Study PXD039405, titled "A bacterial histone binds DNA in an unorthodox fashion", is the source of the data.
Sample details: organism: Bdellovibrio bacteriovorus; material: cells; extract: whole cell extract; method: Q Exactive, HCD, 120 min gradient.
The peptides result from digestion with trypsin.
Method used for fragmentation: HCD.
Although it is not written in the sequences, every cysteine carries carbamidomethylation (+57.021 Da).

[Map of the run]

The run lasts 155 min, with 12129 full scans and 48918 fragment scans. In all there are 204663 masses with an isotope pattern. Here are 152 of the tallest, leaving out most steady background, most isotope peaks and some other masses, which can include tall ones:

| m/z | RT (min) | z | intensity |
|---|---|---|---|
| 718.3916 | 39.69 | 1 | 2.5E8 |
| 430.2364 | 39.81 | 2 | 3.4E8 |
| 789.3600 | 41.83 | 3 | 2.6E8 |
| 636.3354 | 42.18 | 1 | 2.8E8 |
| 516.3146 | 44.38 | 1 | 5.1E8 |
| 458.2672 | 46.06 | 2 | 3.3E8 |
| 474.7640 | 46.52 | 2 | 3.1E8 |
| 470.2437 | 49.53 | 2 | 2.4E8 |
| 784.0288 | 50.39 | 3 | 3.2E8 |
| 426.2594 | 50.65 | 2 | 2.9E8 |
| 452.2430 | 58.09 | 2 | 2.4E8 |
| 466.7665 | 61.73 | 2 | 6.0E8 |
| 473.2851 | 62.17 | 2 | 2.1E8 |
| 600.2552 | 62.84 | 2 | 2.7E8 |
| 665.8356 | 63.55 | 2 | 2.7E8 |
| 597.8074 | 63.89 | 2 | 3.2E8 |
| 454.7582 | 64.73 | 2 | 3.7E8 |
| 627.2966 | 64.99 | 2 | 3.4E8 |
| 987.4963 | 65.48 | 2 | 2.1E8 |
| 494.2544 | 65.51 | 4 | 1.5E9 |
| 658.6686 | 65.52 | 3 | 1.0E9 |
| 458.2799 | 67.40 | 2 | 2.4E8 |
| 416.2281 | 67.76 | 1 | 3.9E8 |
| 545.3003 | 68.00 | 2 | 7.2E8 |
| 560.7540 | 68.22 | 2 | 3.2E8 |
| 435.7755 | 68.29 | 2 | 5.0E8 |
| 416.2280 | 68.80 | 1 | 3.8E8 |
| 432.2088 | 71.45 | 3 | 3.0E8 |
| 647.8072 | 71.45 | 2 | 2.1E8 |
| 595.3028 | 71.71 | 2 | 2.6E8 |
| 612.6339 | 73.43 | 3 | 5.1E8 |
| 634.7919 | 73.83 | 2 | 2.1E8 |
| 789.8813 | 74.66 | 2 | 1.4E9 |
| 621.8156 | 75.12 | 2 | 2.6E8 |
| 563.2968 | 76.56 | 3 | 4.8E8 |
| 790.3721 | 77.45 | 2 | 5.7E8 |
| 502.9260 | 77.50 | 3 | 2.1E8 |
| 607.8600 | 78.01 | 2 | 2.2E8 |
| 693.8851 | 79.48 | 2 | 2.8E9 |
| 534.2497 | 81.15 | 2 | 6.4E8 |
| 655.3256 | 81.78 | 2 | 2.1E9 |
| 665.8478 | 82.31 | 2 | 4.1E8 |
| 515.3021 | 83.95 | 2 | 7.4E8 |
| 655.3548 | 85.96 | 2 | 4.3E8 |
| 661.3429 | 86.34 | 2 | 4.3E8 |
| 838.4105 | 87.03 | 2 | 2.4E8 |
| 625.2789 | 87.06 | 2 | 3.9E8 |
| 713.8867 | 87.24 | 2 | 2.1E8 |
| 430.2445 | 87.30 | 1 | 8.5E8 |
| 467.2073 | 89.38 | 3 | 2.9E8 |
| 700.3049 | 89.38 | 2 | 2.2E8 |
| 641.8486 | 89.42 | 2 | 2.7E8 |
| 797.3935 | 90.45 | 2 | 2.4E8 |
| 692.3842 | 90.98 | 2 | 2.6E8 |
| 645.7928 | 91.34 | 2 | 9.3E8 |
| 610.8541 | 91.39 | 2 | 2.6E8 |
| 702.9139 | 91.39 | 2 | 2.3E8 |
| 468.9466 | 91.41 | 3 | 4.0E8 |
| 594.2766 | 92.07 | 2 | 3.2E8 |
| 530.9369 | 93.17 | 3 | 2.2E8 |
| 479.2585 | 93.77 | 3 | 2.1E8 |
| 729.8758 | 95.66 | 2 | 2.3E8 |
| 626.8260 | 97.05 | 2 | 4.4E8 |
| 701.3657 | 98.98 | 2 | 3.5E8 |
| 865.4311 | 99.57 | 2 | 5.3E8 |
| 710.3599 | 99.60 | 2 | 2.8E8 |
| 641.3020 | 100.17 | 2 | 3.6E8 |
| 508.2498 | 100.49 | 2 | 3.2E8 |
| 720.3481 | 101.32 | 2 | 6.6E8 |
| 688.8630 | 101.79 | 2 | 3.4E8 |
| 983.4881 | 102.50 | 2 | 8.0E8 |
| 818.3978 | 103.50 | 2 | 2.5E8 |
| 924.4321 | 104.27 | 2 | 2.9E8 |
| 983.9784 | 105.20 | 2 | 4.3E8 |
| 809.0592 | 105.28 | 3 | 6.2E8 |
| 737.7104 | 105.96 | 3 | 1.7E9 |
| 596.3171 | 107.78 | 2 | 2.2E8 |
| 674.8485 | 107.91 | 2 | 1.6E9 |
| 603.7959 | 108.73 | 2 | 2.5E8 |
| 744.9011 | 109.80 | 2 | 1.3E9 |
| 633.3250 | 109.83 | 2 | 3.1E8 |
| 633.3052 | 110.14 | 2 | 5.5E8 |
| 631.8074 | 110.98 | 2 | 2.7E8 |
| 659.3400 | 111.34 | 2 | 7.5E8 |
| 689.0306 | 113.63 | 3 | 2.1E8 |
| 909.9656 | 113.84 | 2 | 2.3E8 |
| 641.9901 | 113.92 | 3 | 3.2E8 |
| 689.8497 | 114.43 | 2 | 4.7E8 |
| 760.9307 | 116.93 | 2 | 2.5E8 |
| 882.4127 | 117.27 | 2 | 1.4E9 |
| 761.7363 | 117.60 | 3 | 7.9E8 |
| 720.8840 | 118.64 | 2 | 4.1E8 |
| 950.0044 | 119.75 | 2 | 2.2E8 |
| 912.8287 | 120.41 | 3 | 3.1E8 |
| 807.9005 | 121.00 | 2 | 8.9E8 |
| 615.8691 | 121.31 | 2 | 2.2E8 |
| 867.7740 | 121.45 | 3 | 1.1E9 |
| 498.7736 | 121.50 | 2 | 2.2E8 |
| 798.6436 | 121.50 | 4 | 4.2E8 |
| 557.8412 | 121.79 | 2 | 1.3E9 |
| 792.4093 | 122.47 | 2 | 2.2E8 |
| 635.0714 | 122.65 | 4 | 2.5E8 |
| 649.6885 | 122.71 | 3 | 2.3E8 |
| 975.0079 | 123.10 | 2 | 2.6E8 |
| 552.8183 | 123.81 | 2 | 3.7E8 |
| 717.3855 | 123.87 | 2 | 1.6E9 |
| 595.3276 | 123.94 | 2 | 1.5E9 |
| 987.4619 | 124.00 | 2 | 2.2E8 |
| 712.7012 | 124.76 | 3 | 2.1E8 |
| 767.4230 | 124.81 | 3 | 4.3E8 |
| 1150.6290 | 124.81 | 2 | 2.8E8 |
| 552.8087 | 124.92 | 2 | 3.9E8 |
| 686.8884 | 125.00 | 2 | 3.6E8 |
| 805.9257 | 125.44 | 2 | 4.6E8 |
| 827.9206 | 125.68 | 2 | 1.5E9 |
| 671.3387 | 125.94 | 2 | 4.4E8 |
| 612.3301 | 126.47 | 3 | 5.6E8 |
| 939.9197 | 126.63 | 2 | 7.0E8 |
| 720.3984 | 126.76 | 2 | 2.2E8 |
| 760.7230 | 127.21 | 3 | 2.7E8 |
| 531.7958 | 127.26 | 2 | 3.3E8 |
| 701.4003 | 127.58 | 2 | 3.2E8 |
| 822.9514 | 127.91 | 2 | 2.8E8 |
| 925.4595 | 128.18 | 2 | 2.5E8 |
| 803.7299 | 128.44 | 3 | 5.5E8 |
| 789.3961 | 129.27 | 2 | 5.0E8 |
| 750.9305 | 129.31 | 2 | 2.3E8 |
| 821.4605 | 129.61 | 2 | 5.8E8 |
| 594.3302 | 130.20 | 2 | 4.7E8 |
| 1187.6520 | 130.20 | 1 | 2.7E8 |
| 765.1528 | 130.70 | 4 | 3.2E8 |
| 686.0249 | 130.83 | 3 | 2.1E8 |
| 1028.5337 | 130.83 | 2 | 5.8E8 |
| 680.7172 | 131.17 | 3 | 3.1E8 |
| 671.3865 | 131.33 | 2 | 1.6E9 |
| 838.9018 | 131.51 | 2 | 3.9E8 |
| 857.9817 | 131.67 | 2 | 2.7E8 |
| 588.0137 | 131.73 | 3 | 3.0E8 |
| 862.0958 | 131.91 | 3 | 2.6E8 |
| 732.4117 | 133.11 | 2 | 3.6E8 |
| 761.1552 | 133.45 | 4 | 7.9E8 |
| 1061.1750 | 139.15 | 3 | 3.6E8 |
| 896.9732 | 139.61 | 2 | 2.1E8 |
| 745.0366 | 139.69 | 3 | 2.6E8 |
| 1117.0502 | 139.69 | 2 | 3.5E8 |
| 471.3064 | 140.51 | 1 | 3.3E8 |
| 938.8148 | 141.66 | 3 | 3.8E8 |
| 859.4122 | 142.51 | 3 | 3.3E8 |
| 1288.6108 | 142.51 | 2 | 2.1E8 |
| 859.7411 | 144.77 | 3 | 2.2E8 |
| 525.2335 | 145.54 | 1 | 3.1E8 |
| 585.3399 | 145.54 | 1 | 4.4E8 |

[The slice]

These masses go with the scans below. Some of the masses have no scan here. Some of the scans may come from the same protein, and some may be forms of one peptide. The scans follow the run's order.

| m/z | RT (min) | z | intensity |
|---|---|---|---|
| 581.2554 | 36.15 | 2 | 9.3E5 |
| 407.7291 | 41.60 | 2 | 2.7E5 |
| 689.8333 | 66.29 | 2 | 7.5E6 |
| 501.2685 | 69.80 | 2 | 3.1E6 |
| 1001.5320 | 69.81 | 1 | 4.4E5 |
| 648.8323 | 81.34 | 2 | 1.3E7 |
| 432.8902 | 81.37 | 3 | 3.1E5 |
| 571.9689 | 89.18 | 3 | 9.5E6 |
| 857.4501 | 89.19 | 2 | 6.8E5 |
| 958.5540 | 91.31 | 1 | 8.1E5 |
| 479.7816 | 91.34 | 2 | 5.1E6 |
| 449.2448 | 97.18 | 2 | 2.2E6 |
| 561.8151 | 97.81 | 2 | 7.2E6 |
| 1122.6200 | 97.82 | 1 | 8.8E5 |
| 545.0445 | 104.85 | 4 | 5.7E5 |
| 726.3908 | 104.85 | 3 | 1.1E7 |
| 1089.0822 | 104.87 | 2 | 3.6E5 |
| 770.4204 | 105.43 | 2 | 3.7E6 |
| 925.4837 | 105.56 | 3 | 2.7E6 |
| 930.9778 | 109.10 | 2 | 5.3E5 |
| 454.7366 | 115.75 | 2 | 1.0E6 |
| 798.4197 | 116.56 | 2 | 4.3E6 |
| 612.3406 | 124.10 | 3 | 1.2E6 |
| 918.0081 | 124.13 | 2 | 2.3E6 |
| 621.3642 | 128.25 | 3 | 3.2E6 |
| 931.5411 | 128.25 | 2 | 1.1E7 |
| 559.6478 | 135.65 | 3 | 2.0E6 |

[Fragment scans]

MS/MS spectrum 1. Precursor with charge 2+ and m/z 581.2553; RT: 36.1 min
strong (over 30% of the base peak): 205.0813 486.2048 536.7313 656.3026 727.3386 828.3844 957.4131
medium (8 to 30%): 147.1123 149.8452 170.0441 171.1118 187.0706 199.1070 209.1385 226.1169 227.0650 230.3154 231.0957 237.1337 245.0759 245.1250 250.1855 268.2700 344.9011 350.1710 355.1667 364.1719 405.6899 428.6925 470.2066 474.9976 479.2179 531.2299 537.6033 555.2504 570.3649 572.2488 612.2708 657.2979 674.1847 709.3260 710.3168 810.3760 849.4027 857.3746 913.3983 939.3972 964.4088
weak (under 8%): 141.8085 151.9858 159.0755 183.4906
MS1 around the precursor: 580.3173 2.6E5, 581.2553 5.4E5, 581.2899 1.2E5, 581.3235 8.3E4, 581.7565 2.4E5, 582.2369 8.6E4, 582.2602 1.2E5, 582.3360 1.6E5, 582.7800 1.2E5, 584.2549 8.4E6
Fragment matches: 205.0813 (y2 +DA), 199.1070 (b2 +TP), 656.3026 (b6), 727.3386 (b7 +A), 364.1719 (b7^2+), 828.3844 (b8 +T), 957.4131 (b9 +E), 479.2179 (b9^2+), 536.7313 (b10^2+ +D), 187.0706 (y2-H2O), 709.3260 (b7-H2O), 710.3168 (b7-NH3), 355.1667 (b7-H2O^2+), 810.3760 (b8-H2O), 405.6899 (b8-H2O^2+), 470.2066 (b9-H2O^2+), 171.1118 (a2), 572.2488 (p-H2O^2+), 227.0650 (int(ED-H2O)), 231.0957 (int(TE)), 245.0759 (int(ED)), 555.2504 (int(PGRED))
Call: TPGREDATEDA
Estimated probability: 0.99

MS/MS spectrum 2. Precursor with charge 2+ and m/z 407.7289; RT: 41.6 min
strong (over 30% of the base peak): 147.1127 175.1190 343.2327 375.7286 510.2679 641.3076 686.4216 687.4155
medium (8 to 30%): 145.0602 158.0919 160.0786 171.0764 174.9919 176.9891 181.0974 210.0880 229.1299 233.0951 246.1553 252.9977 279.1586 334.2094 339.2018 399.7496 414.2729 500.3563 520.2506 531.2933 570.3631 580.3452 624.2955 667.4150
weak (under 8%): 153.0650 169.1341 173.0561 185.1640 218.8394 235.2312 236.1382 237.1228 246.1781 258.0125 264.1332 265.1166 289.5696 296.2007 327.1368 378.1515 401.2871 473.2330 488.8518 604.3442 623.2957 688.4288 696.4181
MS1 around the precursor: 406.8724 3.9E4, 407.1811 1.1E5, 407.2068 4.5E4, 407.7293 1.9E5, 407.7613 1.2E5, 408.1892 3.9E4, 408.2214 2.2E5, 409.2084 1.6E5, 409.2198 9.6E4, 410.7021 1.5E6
Fragment matches: 147.1127 (y1 +K), 246.1781 (y2 +V), 343.2327 (y3 +P), 414.2729 (y4 +A), 570.3631 (y6 +GV), 667.4150 (y7 +P), 334.2094 (y7^2+), 181.0974 (b2-CH4SO), 604.3442 (b7-CH4SO), 375.7286 (p-CH4SO^2+)
Call: M(ox)PGVAPVK
Estimated probability: 0.99

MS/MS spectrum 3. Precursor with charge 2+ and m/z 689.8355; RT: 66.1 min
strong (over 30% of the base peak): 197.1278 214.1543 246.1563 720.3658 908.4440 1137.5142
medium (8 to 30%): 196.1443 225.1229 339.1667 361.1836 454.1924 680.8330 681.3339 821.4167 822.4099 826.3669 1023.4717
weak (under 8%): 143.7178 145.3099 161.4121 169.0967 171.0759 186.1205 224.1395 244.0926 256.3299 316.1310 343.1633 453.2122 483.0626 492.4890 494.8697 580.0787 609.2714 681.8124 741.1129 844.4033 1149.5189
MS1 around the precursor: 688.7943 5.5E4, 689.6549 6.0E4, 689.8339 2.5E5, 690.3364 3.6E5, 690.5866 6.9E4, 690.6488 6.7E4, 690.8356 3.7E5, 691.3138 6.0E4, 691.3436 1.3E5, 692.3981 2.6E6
Fragment matches: 246.1563 (y2 +AR), 361.1836 (y3 +D), 720.3658 (y6 +PYV), 821.4167 (y7 +T), 908.4440 (y8 +S), 1023.4717 (y9 +D), 1137.5142 (y10 +N), 224.1395 (b2-H2O), 225.1229 (b2-NH3), 339.1667 (b3-NH3), 453.2122 (b4-H2O), 454.1924 (b4-NH3), 214.1543 (a2), 680.8330 (p-H2O^2+), 343.1633 (int(IND))
Call: QINDSTPYVDAR
Estimated probability: 0.99

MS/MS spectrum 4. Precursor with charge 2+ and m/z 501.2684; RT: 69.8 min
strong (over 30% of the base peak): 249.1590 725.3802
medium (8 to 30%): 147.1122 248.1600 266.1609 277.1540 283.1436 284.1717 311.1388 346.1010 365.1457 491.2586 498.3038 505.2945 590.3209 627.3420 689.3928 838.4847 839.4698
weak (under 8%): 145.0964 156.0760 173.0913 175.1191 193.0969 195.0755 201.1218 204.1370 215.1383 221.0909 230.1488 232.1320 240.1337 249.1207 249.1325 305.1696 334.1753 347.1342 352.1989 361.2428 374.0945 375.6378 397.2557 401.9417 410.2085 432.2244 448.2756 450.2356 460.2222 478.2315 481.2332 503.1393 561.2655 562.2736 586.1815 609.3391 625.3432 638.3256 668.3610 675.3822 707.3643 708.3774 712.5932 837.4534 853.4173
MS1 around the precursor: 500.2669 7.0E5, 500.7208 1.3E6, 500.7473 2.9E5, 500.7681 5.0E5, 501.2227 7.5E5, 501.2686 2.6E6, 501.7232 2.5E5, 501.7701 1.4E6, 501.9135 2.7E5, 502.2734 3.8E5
Fragment matches: 147.1122 (y1 +K), 248.1600 (y2 +T), 361.2428 (y3 +I), 448.2756 (y4 +S), 505.2945 (y5 +G), 668.3610 (y6 +Y), 725.3802 (y7 +G), 277.1540 (b2 +YI), 334.1753 (b3 +G), 230.1488 (y2-H2O), 707.3643 (y7-H2O), 249.1590 (a2), 193.0969 (int(GY-CO)), 201.1218 (int(SI)), 215.1383 (int(IT)), 221.0909 (int(GY)), 365.1457 (int(GYGS))
Call: YIGYGSITK
Estimated probability: 0.99

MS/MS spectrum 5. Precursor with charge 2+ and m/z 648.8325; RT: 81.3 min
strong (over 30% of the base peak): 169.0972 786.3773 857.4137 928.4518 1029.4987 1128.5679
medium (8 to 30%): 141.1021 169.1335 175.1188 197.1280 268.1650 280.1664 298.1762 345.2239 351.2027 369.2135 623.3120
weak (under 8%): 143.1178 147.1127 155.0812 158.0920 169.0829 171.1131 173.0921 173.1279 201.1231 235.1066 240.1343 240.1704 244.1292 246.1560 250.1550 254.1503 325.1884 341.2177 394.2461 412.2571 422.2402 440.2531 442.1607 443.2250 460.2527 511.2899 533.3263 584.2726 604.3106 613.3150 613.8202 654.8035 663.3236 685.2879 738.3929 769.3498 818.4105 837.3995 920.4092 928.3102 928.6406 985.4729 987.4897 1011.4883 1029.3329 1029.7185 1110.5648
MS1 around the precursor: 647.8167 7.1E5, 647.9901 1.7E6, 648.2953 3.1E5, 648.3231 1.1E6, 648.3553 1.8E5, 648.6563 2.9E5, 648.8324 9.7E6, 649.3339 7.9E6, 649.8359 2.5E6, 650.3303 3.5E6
Fragment matches: 175.1188 (y1 +R), 246.1560 (y2 +A), 345.2239 (y3 +V), 460.2527 (y4 +D), 623.3120 (y5 +Y), 786.3773 (y6 +Y), 857.4137 (y7 +A), 928.4518 (y8 +A), 1029.4987 (y9 +T), 1128.5679 (y10 +V), 613.3150 (y11^2+ +P), 169.0972 (b2 +AP), 268.1650 (b3 +V), 369.2135 (b4 +T), 440.2531 (b5 +A), 511.2899 (b6 +A), 158.0920 (y1-NH3), 443.2250 (y4-NH3), 769.3498 (y6-NH3), 1011.4883 (y9-H2O), 1110.5648 (y10-H2O), 604.3106 (y11-H2O^2+), 250.1550 (b3-H2O), 351.2027 (b4-H2O), 422.2402 (b5-H2O), 141.1021 (a2), 240.1704 (a3), 341.2177 (a4), 412.2571 (a5), 143.1178 (int(VA-CO)), 155.0812 (int(TA-H2O)), 169.1335 (int(PV-CO)), 171.1131 (int(VA)), 173.0921 (int(TA)), 173.1279 (int(VT-CO)), 197.1280 (int(PV)), 201.1231 (int(VT)), 235.1066 (int(AY)), 244.1292 (int(TAA)), 280.1664 (int(PVT-H2O)), 298.1762 (int(PVT)), 442.1607 (int(YYD))
Call: APVTAAYYDVAR
Estimated probability: 0.99

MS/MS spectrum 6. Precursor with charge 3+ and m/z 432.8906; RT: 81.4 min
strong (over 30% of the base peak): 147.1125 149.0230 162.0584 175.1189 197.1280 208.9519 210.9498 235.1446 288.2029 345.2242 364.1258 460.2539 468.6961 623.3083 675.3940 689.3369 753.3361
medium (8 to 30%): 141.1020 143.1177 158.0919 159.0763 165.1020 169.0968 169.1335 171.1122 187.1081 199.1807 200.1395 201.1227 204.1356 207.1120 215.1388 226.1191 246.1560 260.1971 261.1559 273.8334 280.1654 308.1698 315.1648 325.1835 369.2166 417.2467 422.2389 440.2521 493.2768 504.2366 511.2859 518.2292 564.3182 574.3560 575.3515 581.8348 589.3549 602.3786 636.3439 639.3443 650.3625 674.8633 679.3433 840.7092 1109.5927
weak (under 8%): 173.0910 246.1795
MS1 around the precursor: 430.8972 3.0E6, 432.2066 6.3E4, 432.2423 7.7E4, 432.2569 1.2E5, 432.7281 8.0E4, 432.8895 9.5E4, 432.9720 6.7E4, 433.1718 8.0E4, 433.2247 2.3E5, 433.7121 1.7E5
The same neutral mass as scan 5, in a different charge state and at about the same time. Recurring here: that scan's b4, b5, b6, y1, y2, y3, y4 and y5.
Fragment matches: 175.1189 (y1 +R), 246.1560 (y2 +A), 345.2242 (y3 +V), 460.2539 (y4 +D), 623.3083 (y5 +Y), 169.0968 (b2 +AP), 369.2166 (b4 +VT), 440.2521 (b5 +A), 511.2859 (b6 +A), 158.0919 (y1-NH3), 422.2389 (b5-H2O), 493.2768 (b6-H2O), 141.1020 (a2)
Call: APVTAAYYDVAR
Estimated probability: 0.99

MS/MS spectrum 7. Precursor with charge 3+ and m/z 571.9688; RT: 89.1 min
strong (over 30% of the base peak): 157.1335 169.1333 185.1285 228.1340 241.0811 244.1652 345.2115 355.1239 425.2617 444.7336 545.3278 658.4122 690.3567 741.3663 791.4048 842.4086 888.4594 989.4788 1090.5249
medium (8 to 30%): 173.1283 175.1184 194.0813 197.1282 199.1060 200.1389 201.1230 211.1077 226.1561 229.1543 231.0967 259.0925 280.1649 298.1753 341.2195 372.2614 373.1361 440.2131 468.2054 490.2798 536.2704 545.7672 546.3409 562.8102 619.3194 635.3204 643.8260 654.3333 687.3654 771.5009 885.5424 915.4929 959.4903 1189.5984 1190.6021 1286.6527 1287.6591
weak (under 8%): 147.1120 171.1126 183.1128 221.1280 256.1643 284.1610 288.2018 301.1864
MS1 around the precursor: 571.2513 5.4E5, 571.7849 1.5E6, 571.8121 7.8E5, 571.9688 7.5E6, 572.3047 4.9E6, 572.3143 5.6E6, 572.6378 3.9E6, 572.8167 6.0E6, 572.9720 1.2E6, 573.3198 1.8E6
Fragment matches: 175.1184 (y1 +R), 288.2018 (y2 +L), 425.2617 (y3 +H), 654.3333 (y5 +ND), 741.3663 (y6 +S), 842.4086 (y7 +T), 989.4788 (y8 +F), 1090.5249 (y9 +T), 545.7672 (y9^2+), 1189.5984 (y10 +V), 1286.6527 (y11 +P), 643.8260 (y11^2+), 228.1340 (b2 +VQ), 341.2195 (b3 +L), 635.3204 (y11-NH3^2+), 211.1077 (b2-NH3), 200.1389 (a2), 280.1649 (int(LSP-H2O)), 284.1610 (int(SPV)), 298.1753 (int(LSP)), 1190.6021 (y10 M+1), 1287.6591 (y11 M+1)
Call: VQLSPVTFTSNDHLR
Estimated probability: 0.99
Probable co-eluting peptide: EENLISITPK (2+), giving 147.1120 (y1), 244.1652 (y2), 259.0925 (b2), 345.2115 (y3), 373.1361 (b3), 545.3278 (y5), 658.4122 (y6), 771.5009 (y7), 885.5424 (y8)

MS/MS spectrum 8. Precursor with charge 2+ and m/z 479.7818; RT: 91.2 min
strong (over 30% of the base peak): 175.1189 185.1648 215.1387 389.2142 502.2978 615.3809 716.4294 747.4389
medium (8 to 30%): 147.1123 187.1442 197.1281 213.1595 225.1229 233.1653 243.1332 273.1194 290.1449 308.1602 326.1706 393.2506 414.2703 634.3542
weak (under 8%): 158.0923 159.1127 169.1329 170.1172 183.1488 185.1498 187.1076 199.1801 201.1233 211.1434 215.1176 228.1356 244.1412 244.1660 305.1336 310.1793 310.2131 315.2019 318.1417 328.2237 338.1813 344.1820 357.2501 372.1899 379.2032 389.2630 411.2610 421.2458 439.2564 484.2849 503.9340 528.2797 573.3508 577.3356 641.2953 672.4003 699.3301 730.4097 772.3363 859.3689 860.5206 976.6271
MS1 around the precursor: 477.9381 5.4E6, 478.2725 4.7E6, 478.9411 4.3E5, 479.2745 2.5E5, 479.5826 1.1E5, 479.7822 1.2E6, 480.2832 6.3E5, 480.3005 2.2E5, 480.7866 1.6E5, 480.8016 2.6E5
Fragment matches: 175.1189 (y1 +R), 290.1449 (y2 +D), 389.2142 (y3 +V), 502.2978 (y4 +I), 615.3809 (y5 +L), 716.4294 (y6 +T), 243.1332 (b2 +EI), 344.1820 (b3 +T), 158.0923 (y1-NH3), 273.1194 (y2-NH3), 372.1899 (y3-NH3), 484.2849 (y4-H2O), 225.1229 (b2-H2O), 326.1706 (b3-H2O), 439.2564 (b4-H2O), 215.1387 (a2), 310.2131 (int(ITL-H2O)), 328.2237 (int(ITL))
Call: EITLIVDR
Estimated probability: 0.99
Probable co-eluting peptide: VILGYGPIK (2+), giving 147.1123 (y1), 213.1595 (b2), 357.2501 (y3), 414.2703 (y4), 577.3356 (y5), 634.3542 (y6), 747.4389 (y7), 860.5206 (y8)

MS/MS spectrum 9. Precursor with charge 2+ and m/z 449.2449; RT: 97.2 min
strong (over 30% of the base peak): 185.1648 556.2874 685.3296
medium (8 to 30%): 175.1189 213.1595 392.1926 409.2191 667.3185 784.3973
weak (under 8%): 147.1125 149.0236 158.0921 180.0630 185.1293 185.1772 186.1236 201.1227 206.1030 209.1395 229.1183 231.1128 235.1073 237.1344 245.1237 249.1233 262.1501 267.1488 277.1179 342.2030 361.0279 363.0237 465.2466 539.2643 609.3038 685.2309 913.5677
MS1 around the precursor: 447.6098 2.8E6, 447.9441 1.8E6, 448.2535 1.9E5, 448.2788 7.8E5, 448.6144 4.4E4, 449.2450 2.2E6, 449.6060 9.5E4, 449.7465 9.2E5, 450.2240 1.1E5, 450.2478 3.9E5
Fragment matches: 175.1189 (y1 +R), 262.1501 (y2 +S), 409.2191 (y3 +F), 556.2874 (y4 +F), 685.3296 (y5 +E), 784.3973 (y6 +V), 213.1595 (b2 +LV), 342.2030 (b3 +E), 158.0921 (y1-NH3), 245.1237 (y2-NH3), 392.1926 (y3-NH3), 539.2643 (y4-NH3), 667.3185 (y5-H2O), 185.1648 (a2), 201.1227 (int(VE-CO)), 229.1183 (int(VE)), 235.1073 (int(FS)), 249.1233 (int(EF-CO)), 277.1179 (int(EF))
Call: LVEFFSR
Estimated probability: 0.99

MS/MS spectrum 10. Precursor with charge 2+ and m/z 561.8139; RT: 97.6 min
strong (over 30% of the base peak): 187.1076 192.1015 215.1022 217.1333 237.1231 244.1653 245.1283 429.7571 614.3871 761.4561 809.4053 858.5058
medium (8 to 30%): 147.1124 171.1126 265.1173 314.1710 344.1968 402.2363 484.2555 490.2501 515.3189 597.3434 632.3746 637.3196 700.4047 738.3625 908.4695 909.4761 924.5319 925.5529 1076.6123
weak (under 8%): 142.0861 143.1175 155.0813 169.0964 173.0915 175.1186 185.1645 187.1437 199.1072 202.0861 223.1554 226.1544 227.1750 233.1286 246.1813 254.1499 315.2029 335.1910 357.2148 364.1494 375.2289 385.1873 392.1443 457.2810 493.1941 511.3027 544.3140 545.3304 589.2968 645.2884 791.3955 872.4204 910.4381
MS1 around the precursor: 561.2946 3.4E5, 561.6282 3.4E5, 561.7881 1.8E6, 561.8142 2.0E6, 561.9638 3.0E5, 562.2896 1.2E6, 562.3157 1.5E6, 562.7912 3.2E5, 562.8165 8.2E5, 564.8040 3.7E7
Fragment matches: 147.1124 (y1 +K), 244.1653 (y2 +P), 315.2029 (y3 +A), 402.2363 (y4 +S), 515.3189 (y5 +I), 614.3871 (y6 +V), 761.4561 (y7 +F), 858.5058 (y8 +P), 429.7571 (y8^2+), 265.1173 (b2 +YT), 226.1544 (y2-H2O), 237.1231 (a2), 344.1968 (int(PFV)), 457.2810 (int(PFVI)), 544.3140 (int(PFVIS))
Call: YTPFVISAPK
Estimated probability: 0.99

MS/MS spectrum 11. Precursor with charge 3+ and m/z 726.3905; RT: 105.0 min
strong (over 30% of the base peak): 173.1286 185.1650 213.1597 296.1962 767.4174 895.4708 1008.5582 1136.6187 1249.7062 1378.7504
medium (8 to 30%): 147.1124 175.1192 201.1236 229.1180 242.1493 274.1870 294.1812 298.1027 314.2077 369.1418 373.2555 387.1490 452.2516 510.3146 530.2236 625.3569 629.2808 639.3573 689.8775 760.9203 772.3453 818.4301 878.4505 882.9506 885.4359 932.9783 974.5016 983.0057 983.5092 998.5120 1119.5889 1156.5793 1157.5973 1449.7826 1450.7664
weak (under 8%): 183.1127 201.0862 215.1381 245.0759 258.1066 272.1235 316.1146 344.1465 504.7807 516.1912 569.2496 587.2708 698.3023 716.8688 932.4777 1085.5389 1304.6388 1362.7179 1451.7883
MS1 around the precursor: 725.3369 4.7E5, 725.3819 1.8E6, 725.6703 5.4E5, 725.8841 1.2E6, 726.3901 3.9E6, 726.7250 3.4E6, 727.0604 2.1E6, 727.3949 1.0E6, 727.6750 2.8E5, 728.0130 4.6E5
Fragment matches: 175.1192 (y1 +R), 274.1870 (y2 +V), 373.2555 (y3 +V), 510.3146 (y4 +H), 639.3573 (y5 +E), 767.4174 (y6 +Q), 895.4708 (y7 +Q), 1008.5582 (y8 +L), 504.7807 (y8^2+), 1136.6187 (y9 +Q), 1249.7062 (y10 +L), 625.3569 (y10^2+), 1378.7504 (y11 +E), 689.8775 (y11^2+), 1449.7826 (y12 +A), 760.9203 (y13^2+ +A), 818.4301 (y14^2+ +D), 882.9506 (y15^2+ +E), 932.4777 (y16^2+ +V), 983.0057 (y17^2+ +T), 213.1597 (b2 +VI), 314.2077 (b3 +T), 878.4505 (y7-NH3), 1119.5889 (y9-NH3), 974.5016 (y17-NH3^2+), 296.1962 (b3-H2O), 185.1650 (a2), 173.1286 (int(TV-CO)), 183.1127 (int(TV-H2O)), 201.0862 (int(AE)), 201.1236 (int(TV)), 215.1381 (int(IT)), 229.1180 (int(VE)), 242.1493 (int(LQ)), 245.0759 (int(ED)), 258.1066 (int(QE)), 272.1235 (int(AAE)), 298.1027 (int(EDA-H2O)), 316.1146 (int(EDA)), 344.1465 (int(VED)), 387.1490 (int(EDAA)), 932.9783 (y16^2+ M+1), 983.5092 (y17^2+ M+1)
Call: VITVEDAAELQLQQEHVVR
Estimated probability: 0.99

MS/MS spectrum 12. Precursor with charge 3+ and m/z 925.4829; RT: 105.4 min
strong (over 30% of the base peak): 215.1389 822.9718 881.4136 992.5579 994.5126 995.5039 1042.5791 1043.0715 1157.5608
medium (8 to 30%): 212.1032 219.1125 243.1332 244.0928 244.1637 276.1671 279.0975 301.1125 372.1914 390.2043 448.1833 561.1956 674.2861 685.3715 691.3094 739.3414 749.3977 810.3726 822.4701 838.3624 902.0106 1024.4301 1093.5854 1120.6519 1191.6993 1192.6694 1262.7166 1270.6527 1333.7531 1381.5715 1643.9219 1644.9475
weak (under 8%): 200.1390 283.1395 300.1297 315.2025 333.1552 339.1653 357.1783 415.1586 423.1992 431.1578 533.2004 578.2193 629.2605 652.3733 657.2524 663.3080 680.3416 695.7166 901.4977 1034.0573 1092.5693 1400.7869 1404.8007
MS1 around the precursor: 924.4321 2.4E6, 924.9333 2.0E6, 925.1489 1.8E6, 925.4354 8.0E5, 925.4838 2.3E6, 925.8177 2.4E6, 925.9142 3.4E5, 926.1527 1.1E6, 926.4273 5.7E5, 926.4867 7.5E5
Fragment matches: 244.1637 (y2 +PK), 315.2025 (y3 +A), 685.3715 (y7), 992.5579 (y10 +PPI), 1120.6519 (y11 +K), 1191.6993 (y12 +A), 1262.7166 (y13 +A), 1333.7531 (y14 +A), 1404.8007 (y15 +A), 1643.9219 (y18 +PAA), 822.4701 (y18^2+), 901.4977 (y20^2+ +GT), 1042.5791 (y23^2+ +PNA), 243.1332 (b2 +EI), 390.2043 (b3 +F), 1093.5854 (b23^2+), 1034.0573 (y23-NH3^2+), 372.1914 (b3-H2O), 215.1389 (a2), 283.1395 (int(PNA)), 301.1125 (int(AND)), 333.1552 (int(FAN)), 448.1833 (int(FAND)), 822.9718 (y18^2+ M+1), 1043.0715 (y23^2+ M+1)
Call: EIFANDPNAGTPAAAAAAKPPIPAAMAPK isolated at M+1
Estimated probability: 0.90

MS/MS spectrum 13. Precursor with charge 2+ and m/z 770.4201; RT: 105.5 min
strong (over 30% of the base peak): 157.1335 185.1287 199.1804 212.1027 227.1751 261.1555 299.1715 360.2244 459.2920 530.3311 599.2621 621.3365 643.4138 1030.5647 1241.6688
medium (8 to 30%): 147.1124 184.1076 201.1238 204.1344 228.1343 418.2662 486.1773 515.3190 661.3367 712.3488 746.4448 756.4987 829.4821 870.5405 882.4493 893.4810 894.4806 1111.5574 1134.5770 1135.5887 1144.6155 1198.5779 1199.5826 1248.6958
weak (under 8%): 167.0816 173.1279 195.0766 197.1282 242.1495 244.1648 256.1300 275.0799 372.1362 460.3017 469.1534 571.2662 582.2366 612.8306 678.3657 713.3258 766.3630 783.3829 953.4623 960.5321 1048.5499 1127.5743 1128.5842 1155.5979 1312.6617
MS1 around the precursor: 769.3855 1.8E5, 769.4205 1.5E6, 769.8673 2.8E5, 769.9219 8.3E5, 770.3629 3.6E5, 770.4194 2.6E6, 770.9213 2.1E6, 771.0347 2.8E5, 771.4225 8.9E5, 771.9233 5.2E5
Fragment matches: 147.1124 (y1 +K), 204.1344 (y2 +G), 261.1555 (y3 +G), 360.2244 (y4 +V), 459.2920 (y5 +V), 530.3311 (y6 +A), 643.4138 (y7 +I), 756.4987 (y8 +L), 870.5405 (y9 +N), 1030.5647 (y10 +C), 1144.6155 (y11 +N), 1241.6688 (y12 +P), 621.3365 (y12^2+), 678.3657 (y13^2+ +N), 185.1287 (b2 +AI), 299.1715 (b3 +N), 612.8306 (y12-NH3^2+), 157.1335 (a2), 184.1076 (int(NP-CO)), 199.1804 (int(LI-CO)), 212.1027 (int(NP)), 227.1751 (int(LI)), 228.1343 (int(IN)), 275.0799 (int(NC)), 372.1362 (int(PNC)), 486.1773 (int(NPNC)), 599.2621 (int(PNCNL)), 712.3488 (int(PNCNLI))
Call: AINPNCNLIAVVGGK
Estimated probability: 0.99

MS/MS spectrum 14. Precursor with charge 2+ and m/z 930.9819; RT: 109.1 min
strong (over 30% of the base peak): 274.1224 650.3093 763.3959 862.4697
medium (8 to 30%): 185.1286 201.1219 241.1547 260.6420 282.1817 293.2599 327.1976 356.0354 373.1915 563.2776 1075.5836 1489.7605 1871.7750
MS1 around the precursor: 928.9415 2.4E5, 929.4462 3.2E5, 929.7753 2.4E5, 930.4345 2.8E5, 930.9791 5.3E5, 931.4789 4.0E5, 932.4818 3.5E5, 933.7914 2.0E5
Fragment matches: 563.2776 (y7), 650.3093 (y8 +S), 763.3959 (y9 +I), 862.4697 (y10 +V), 1075.5836 (y12 +NV), 274.1224 (b2 +IC), 373.1915 (b3 +V), 201.1219 (int(IS))
Call: ICVENGLNVVISGGTGSGK
Estimated probability: 0.90

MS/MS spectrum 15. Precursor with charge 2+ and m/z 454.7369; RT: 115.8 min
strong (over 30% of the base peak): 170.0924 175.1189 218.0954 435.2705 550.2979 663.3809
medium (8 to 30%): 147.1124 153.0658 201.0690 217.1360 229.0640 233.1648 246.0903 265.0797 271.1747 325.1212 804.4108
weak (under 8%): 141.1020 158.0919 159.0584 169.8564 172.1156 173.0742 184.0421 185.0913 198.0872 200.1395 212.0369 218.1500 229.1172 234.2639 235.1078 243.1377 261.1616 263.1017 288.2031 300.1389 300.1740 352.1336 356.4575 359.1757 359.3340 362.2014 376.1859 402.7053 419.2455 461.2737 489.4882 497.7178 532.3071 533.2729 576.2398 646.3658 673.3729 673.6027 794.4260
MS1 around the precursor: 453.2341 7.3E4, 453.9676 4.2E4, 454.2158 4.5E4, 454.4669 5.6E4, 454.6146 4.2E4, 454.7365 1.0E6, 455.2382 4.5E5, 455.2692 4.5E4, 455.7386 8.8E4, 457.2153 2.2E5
Fragment matches: 175.1189 (y1 +R), 288.2031 (y2 +L), 435.2705 (y3 +F), 550.2979 (y4 +D), 663.3809 (y5 +I), 794.4260 (y6 +M), 246.0903 (b2 +NM), 359.1757 (b3 +I), 158.0919 (y1-NH3), 271.1747 (y2-NH3), 533.2729 (y4-NH3), 229.0640 (b2-NH3), 218.0954 (a2), 229.1172 (int(ID)), 233.1648 (int(FL-CO)), 235.1078 (int(DF-CO)), 261.1616 (int(FL)), 263.1017 (int(DF)), 376.1859 (int(IDF))
Call: NMIDFLR
Estimated probability: 0.99

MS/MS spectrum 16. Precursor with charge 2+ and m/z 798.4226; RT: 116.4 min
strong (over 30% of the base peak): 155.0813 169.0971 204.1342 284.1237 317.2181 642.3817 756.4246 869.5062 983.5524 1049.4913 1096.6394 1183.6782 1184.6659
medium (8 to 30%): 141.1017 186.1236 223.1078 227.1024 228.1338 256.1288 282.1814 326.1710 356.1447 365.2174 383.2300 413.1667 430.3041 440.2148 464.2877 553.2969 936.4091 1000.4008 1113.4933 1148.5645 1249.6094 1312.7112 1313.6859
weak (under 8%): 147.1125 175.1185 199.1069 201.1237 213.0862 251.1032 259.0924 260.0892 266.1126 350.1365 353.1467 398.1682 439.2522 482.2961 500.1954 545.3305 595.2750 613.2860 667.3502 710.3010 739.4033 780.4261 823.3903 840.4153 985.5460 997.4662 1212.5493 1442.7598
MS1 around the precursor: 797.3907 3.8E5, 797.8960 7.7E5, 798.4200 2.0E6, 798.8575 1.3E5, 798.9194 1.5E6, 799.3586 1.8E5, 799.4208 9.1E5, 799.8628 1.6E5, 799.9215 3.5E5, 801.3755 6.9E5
Fragment matches: 147.1125 (y1 +K), 204.1342 (y2 +G), 317.2181 (y3 +L), 430.3041 (y4 +L), 545.3305 (y5 +D), 642.3817 (y6 +P), 756.4246 (y7 +N), 869.5062 (y8 +I), 983.5524 (y9 +N), 1096.6394 (y10 +L), 1183.6782 (y11 +S), 1312.7112 (y12 +E), 155.0813 (b2 +GP), 284.1237 (b3 +E), 413.1667 (b4 +E), 500.1954 (b5 +S), 613.2860 (b6 +L), 840.4153 (b8 +NI), 186.1236 (y2-H2O), 739.4033 (y7-NH3), 266.1126 (b3-H2O), 595.2750 (b6-H2O), 710.3010 (b7-NH3), 823.3903 (b8-NH3), 256.1288 (a3), 199.1069 (int(PE-CO)), 201.1237 (int(SL)), 213.0862 (int(PD)), 227.1024 (int(PE)), 228.1338 (int(LN)), 259.0924 (int(EE)), 326.1710 (int(PDL)), 356.1447 (int(PEE)), 439.2522 (int(PDLL)), 440.2148 (int(INPD))
Call: GPEESLNINPDLLGK
Estimated probability: 0.90

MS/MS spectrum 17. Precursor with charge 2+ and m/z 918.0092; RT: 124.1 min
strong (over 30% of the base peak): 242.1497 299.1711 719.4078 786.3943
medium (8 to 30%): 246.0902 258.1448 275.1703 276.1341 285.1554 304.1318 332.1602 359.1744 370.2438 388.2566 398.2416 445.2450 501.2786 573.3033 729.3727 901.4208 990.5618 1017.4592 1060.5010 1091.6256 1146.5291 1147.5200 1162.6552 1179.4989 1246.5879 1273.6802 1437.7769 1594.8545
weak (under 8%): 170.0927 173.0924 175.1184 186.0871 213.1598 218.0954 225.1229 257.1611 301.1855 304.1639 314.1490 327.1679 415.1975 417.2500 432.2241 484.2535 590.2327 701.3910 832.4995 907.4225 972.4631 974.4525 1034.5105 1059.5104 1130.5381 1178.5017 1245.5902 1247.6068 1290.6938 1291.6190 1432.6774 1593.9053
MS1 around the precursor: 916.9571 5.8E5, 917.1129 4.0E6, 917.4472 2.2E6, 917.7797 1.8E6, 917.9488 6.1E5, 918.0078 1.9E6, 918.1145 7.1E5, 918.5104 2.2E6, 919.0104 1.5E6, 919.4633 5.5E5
Fragment matches: 275.1703 (y2 +QK), 388.2566 (y3 +I), 719.4078 (y6 +PSF), 832.4995 (y7 +I), 990.5618 (y9 +GT), 1091.6256 (y10 +T), 1162.6552 (y11 +A), 1290.6938 (y12 +Q), 1437.7769 (y13 +F), 242.1497 (b2 +IQ), 299.1711 (b3 +G), 398.2416 (b4 +V), 257.1611 (y2-H2O), 258.1448 (y2-NH3), 370.2438 (y3-H2O), 701.3910 (y6-H2O), 573.3033 (y11-NH3^2+), 1273.6802 (y12-NH3), 225.1229 (b2-NH3), 173.0924 (int(AT)), 186.0871 (int(QG)), 276.1341 (int(FQ)), 285.1554 (int(QGV)), 304.1639 (int(GVF)), 314.1490 (int(PSF-H2O)), 332.1602 (int(PSF)), 432.2241 (int(QGVF)), 445.2450 (int(IPSF))
Call: IQGVFQATGTIPSFIQK
Estimated probability: 0.99

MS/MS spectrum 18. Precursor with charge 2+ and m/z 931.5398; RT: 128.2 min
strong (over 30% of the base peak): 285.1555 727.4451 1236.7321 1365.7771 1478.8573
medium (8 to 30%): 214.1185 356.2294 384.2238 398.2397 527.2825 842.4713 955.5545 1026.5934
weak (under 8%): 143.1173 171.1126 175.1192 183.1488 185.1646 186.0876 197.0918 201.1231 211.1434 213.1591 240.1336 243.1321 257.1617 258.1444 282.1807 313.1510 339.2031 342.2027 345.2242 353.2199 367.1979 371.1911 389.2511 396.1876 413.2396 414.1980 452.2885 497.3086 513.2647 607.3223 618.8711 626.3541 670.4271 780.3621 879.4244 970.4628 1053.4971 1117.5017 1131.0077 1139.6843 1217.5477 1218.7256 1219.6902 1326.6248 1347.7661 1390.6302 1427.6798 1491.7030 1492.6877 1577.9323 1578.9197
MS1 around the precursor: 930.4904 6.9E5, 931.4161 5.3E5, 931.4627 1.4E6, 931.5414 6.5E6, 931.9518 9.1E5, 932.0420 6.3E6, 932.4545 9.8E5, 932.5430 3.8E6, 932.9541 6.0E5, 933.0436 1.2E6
Fragment matches: 175.1192 (y1 +R), 389.2511 (y3 +TI), 670.4271 (y6 +PAL), 727.4451 (y7 +G), 842.4713 (y8 +D), 955.5545 (y9 +I), 1026.5934 (y10 +A), 1139.6843 (y11 +L), 1236.7321 (y12 +P), 618.8711 (y12^2+), 1365.7771 (y13 +E), 1478.8573 (y14 +I), 1577.9323 (y15 +V), 214.1185 (b2 +VN), 285.1555 (b3 +A), 384.2238 (b4 +V), 497.3086 (b5 +I), 626.3541 (b6 +E), 1218.7256 (y12-H2O), 1347.7661 (y13-H2O), 197.0918 (b2-NH3), 367.1979 (b4-NH3), 257.1617 (a3), 356.2294 (a4), 143.1173 (int(AV-CO)), 171.1126 (int(AV)), 183.1488 (int(PL-CO)), 185.1646 (int(VI-CO)), 186.0876 (int(NA)), 211.1434 (int(PL)), 213.1591 (int(VI)), 243.1321 (int(IE)), 282.1807 (int(PLA)), 339.2031 (int(GPAL)), 342.2027 (int(VIE)), 398.2397 (int(NAVI)), 413.2396 (int(AVIE))
Call: VNAVIEPLAIDGPALTIR
Estimated probability: 0.99

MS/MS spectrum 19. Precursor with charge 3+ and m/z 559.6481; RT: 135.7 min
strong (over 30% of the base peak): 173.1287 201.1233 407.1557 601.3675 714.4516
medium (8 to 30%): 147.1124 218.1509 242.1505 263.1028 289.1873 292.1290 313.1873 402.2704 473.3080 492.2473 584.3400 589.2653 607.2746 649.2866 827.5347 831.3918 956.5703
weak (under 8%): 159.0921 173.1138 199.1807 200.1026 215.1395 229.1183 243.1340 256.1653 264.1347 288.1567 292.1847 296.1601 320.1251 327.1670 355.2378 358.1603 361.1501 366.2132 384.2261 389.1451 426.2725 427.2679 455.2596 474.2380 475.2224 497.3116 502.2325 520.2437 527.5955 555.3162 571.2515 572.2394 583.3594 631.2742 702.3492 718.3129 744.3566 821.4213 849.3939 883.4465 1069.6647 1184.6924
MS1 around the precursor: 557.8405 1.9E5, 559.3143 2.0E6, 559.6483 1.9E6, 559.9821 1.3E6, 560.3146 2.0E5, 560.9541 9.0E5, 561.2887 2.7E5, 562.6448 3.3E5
Fragment matches: none
Call: no reliable match

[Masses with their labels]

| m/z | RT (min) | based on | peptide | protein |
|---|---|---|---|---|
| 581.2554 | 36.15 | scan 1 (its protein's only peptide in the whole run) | TPGREDATEDA | ptsG (rests on one peptide) |
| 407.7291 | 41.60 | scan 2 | M(ox)PGVAPVK | TadA |
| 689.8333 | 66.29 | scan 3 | QINDSTPYVDAR | TadA |
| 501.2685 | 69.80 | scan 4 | YIGYGSITK | TadA |
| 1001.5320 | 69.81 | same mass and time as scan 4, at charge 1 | YIGYGSITK | TadA |
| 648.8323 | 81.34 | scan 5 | APVTAAYYDVAR | TadA |
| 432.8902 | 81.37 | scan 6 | APVTAAYYDVAR | TadA |
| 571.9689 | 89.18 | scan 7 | VQLSPVTFTSNDHLR | TadA |
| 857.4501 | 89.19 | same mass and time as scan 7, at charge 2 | VQLSPVTFTSNDHLR | TadA |
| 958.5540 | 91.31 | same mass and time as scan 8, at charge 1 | EITLIVDR | TadA |
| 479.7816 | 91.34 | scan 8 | EITLIVDR | TadA |
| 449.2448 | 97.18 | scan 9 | LVEFFSR | TadA |
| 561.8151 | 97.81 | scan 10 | YTPFVISAPK | TadA |
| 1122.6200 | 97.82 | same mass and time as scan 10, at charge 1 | YTPFVISAPK | TadA |
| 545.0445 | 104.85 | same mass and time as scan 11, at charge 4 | VITVEDAAELQLQQEHVVR | TadA |
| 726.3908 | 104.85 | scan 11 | VITVEDAAELQLQQEHVVR | TadA |
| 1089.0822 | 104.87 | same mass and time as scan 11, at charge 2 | VITVEDAAELQLQQEHVVR | TadA |
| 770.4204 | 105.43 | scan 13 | AINPNCNLIAVVGGK | TadA |
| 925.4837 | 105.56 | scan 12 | EIFANDPNAGTPAAAAAAKPPIPAAMAPK isolated at M+1 | TadA |
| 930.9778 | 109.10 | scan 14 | ICVENGLNVVISGGTGSGK | TadA |
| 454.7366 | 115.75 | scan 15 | NMIDFLR | TadA |
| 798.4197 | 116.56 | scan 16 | GPEESLNINPDLLGK | TadA |
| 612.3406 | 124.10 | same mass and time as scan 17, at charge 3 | IQGVFQATGTIPSFIQK | TadA |
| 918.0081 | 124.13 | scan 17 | IQGVFQATGTIPSFIQK | TadA |
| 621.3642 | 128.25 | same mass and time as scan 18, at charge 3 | VNAVIEPLAIDGPALTIR | TadA |
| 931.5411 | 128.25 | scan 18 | VNAVIEPLAIDGPALTIR | TadA |
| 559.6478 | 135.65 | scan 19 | not assigned | - |

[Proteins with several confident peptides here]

- Scans 2, 3, 4, 5, 6, 7, 8, 9, 10, 11, 12, 13, 14, 15, 16, 17 and 18: 16 peptides of Flp pilus assembly protein TadA (TadA, Q6MRH3). These scans cover residues 2-16, 99-120, 221-242, 324-331, 386-400, 413-424, 431-448, 460-494, 511-529, 673-689 and 700-736 of its 739 residues.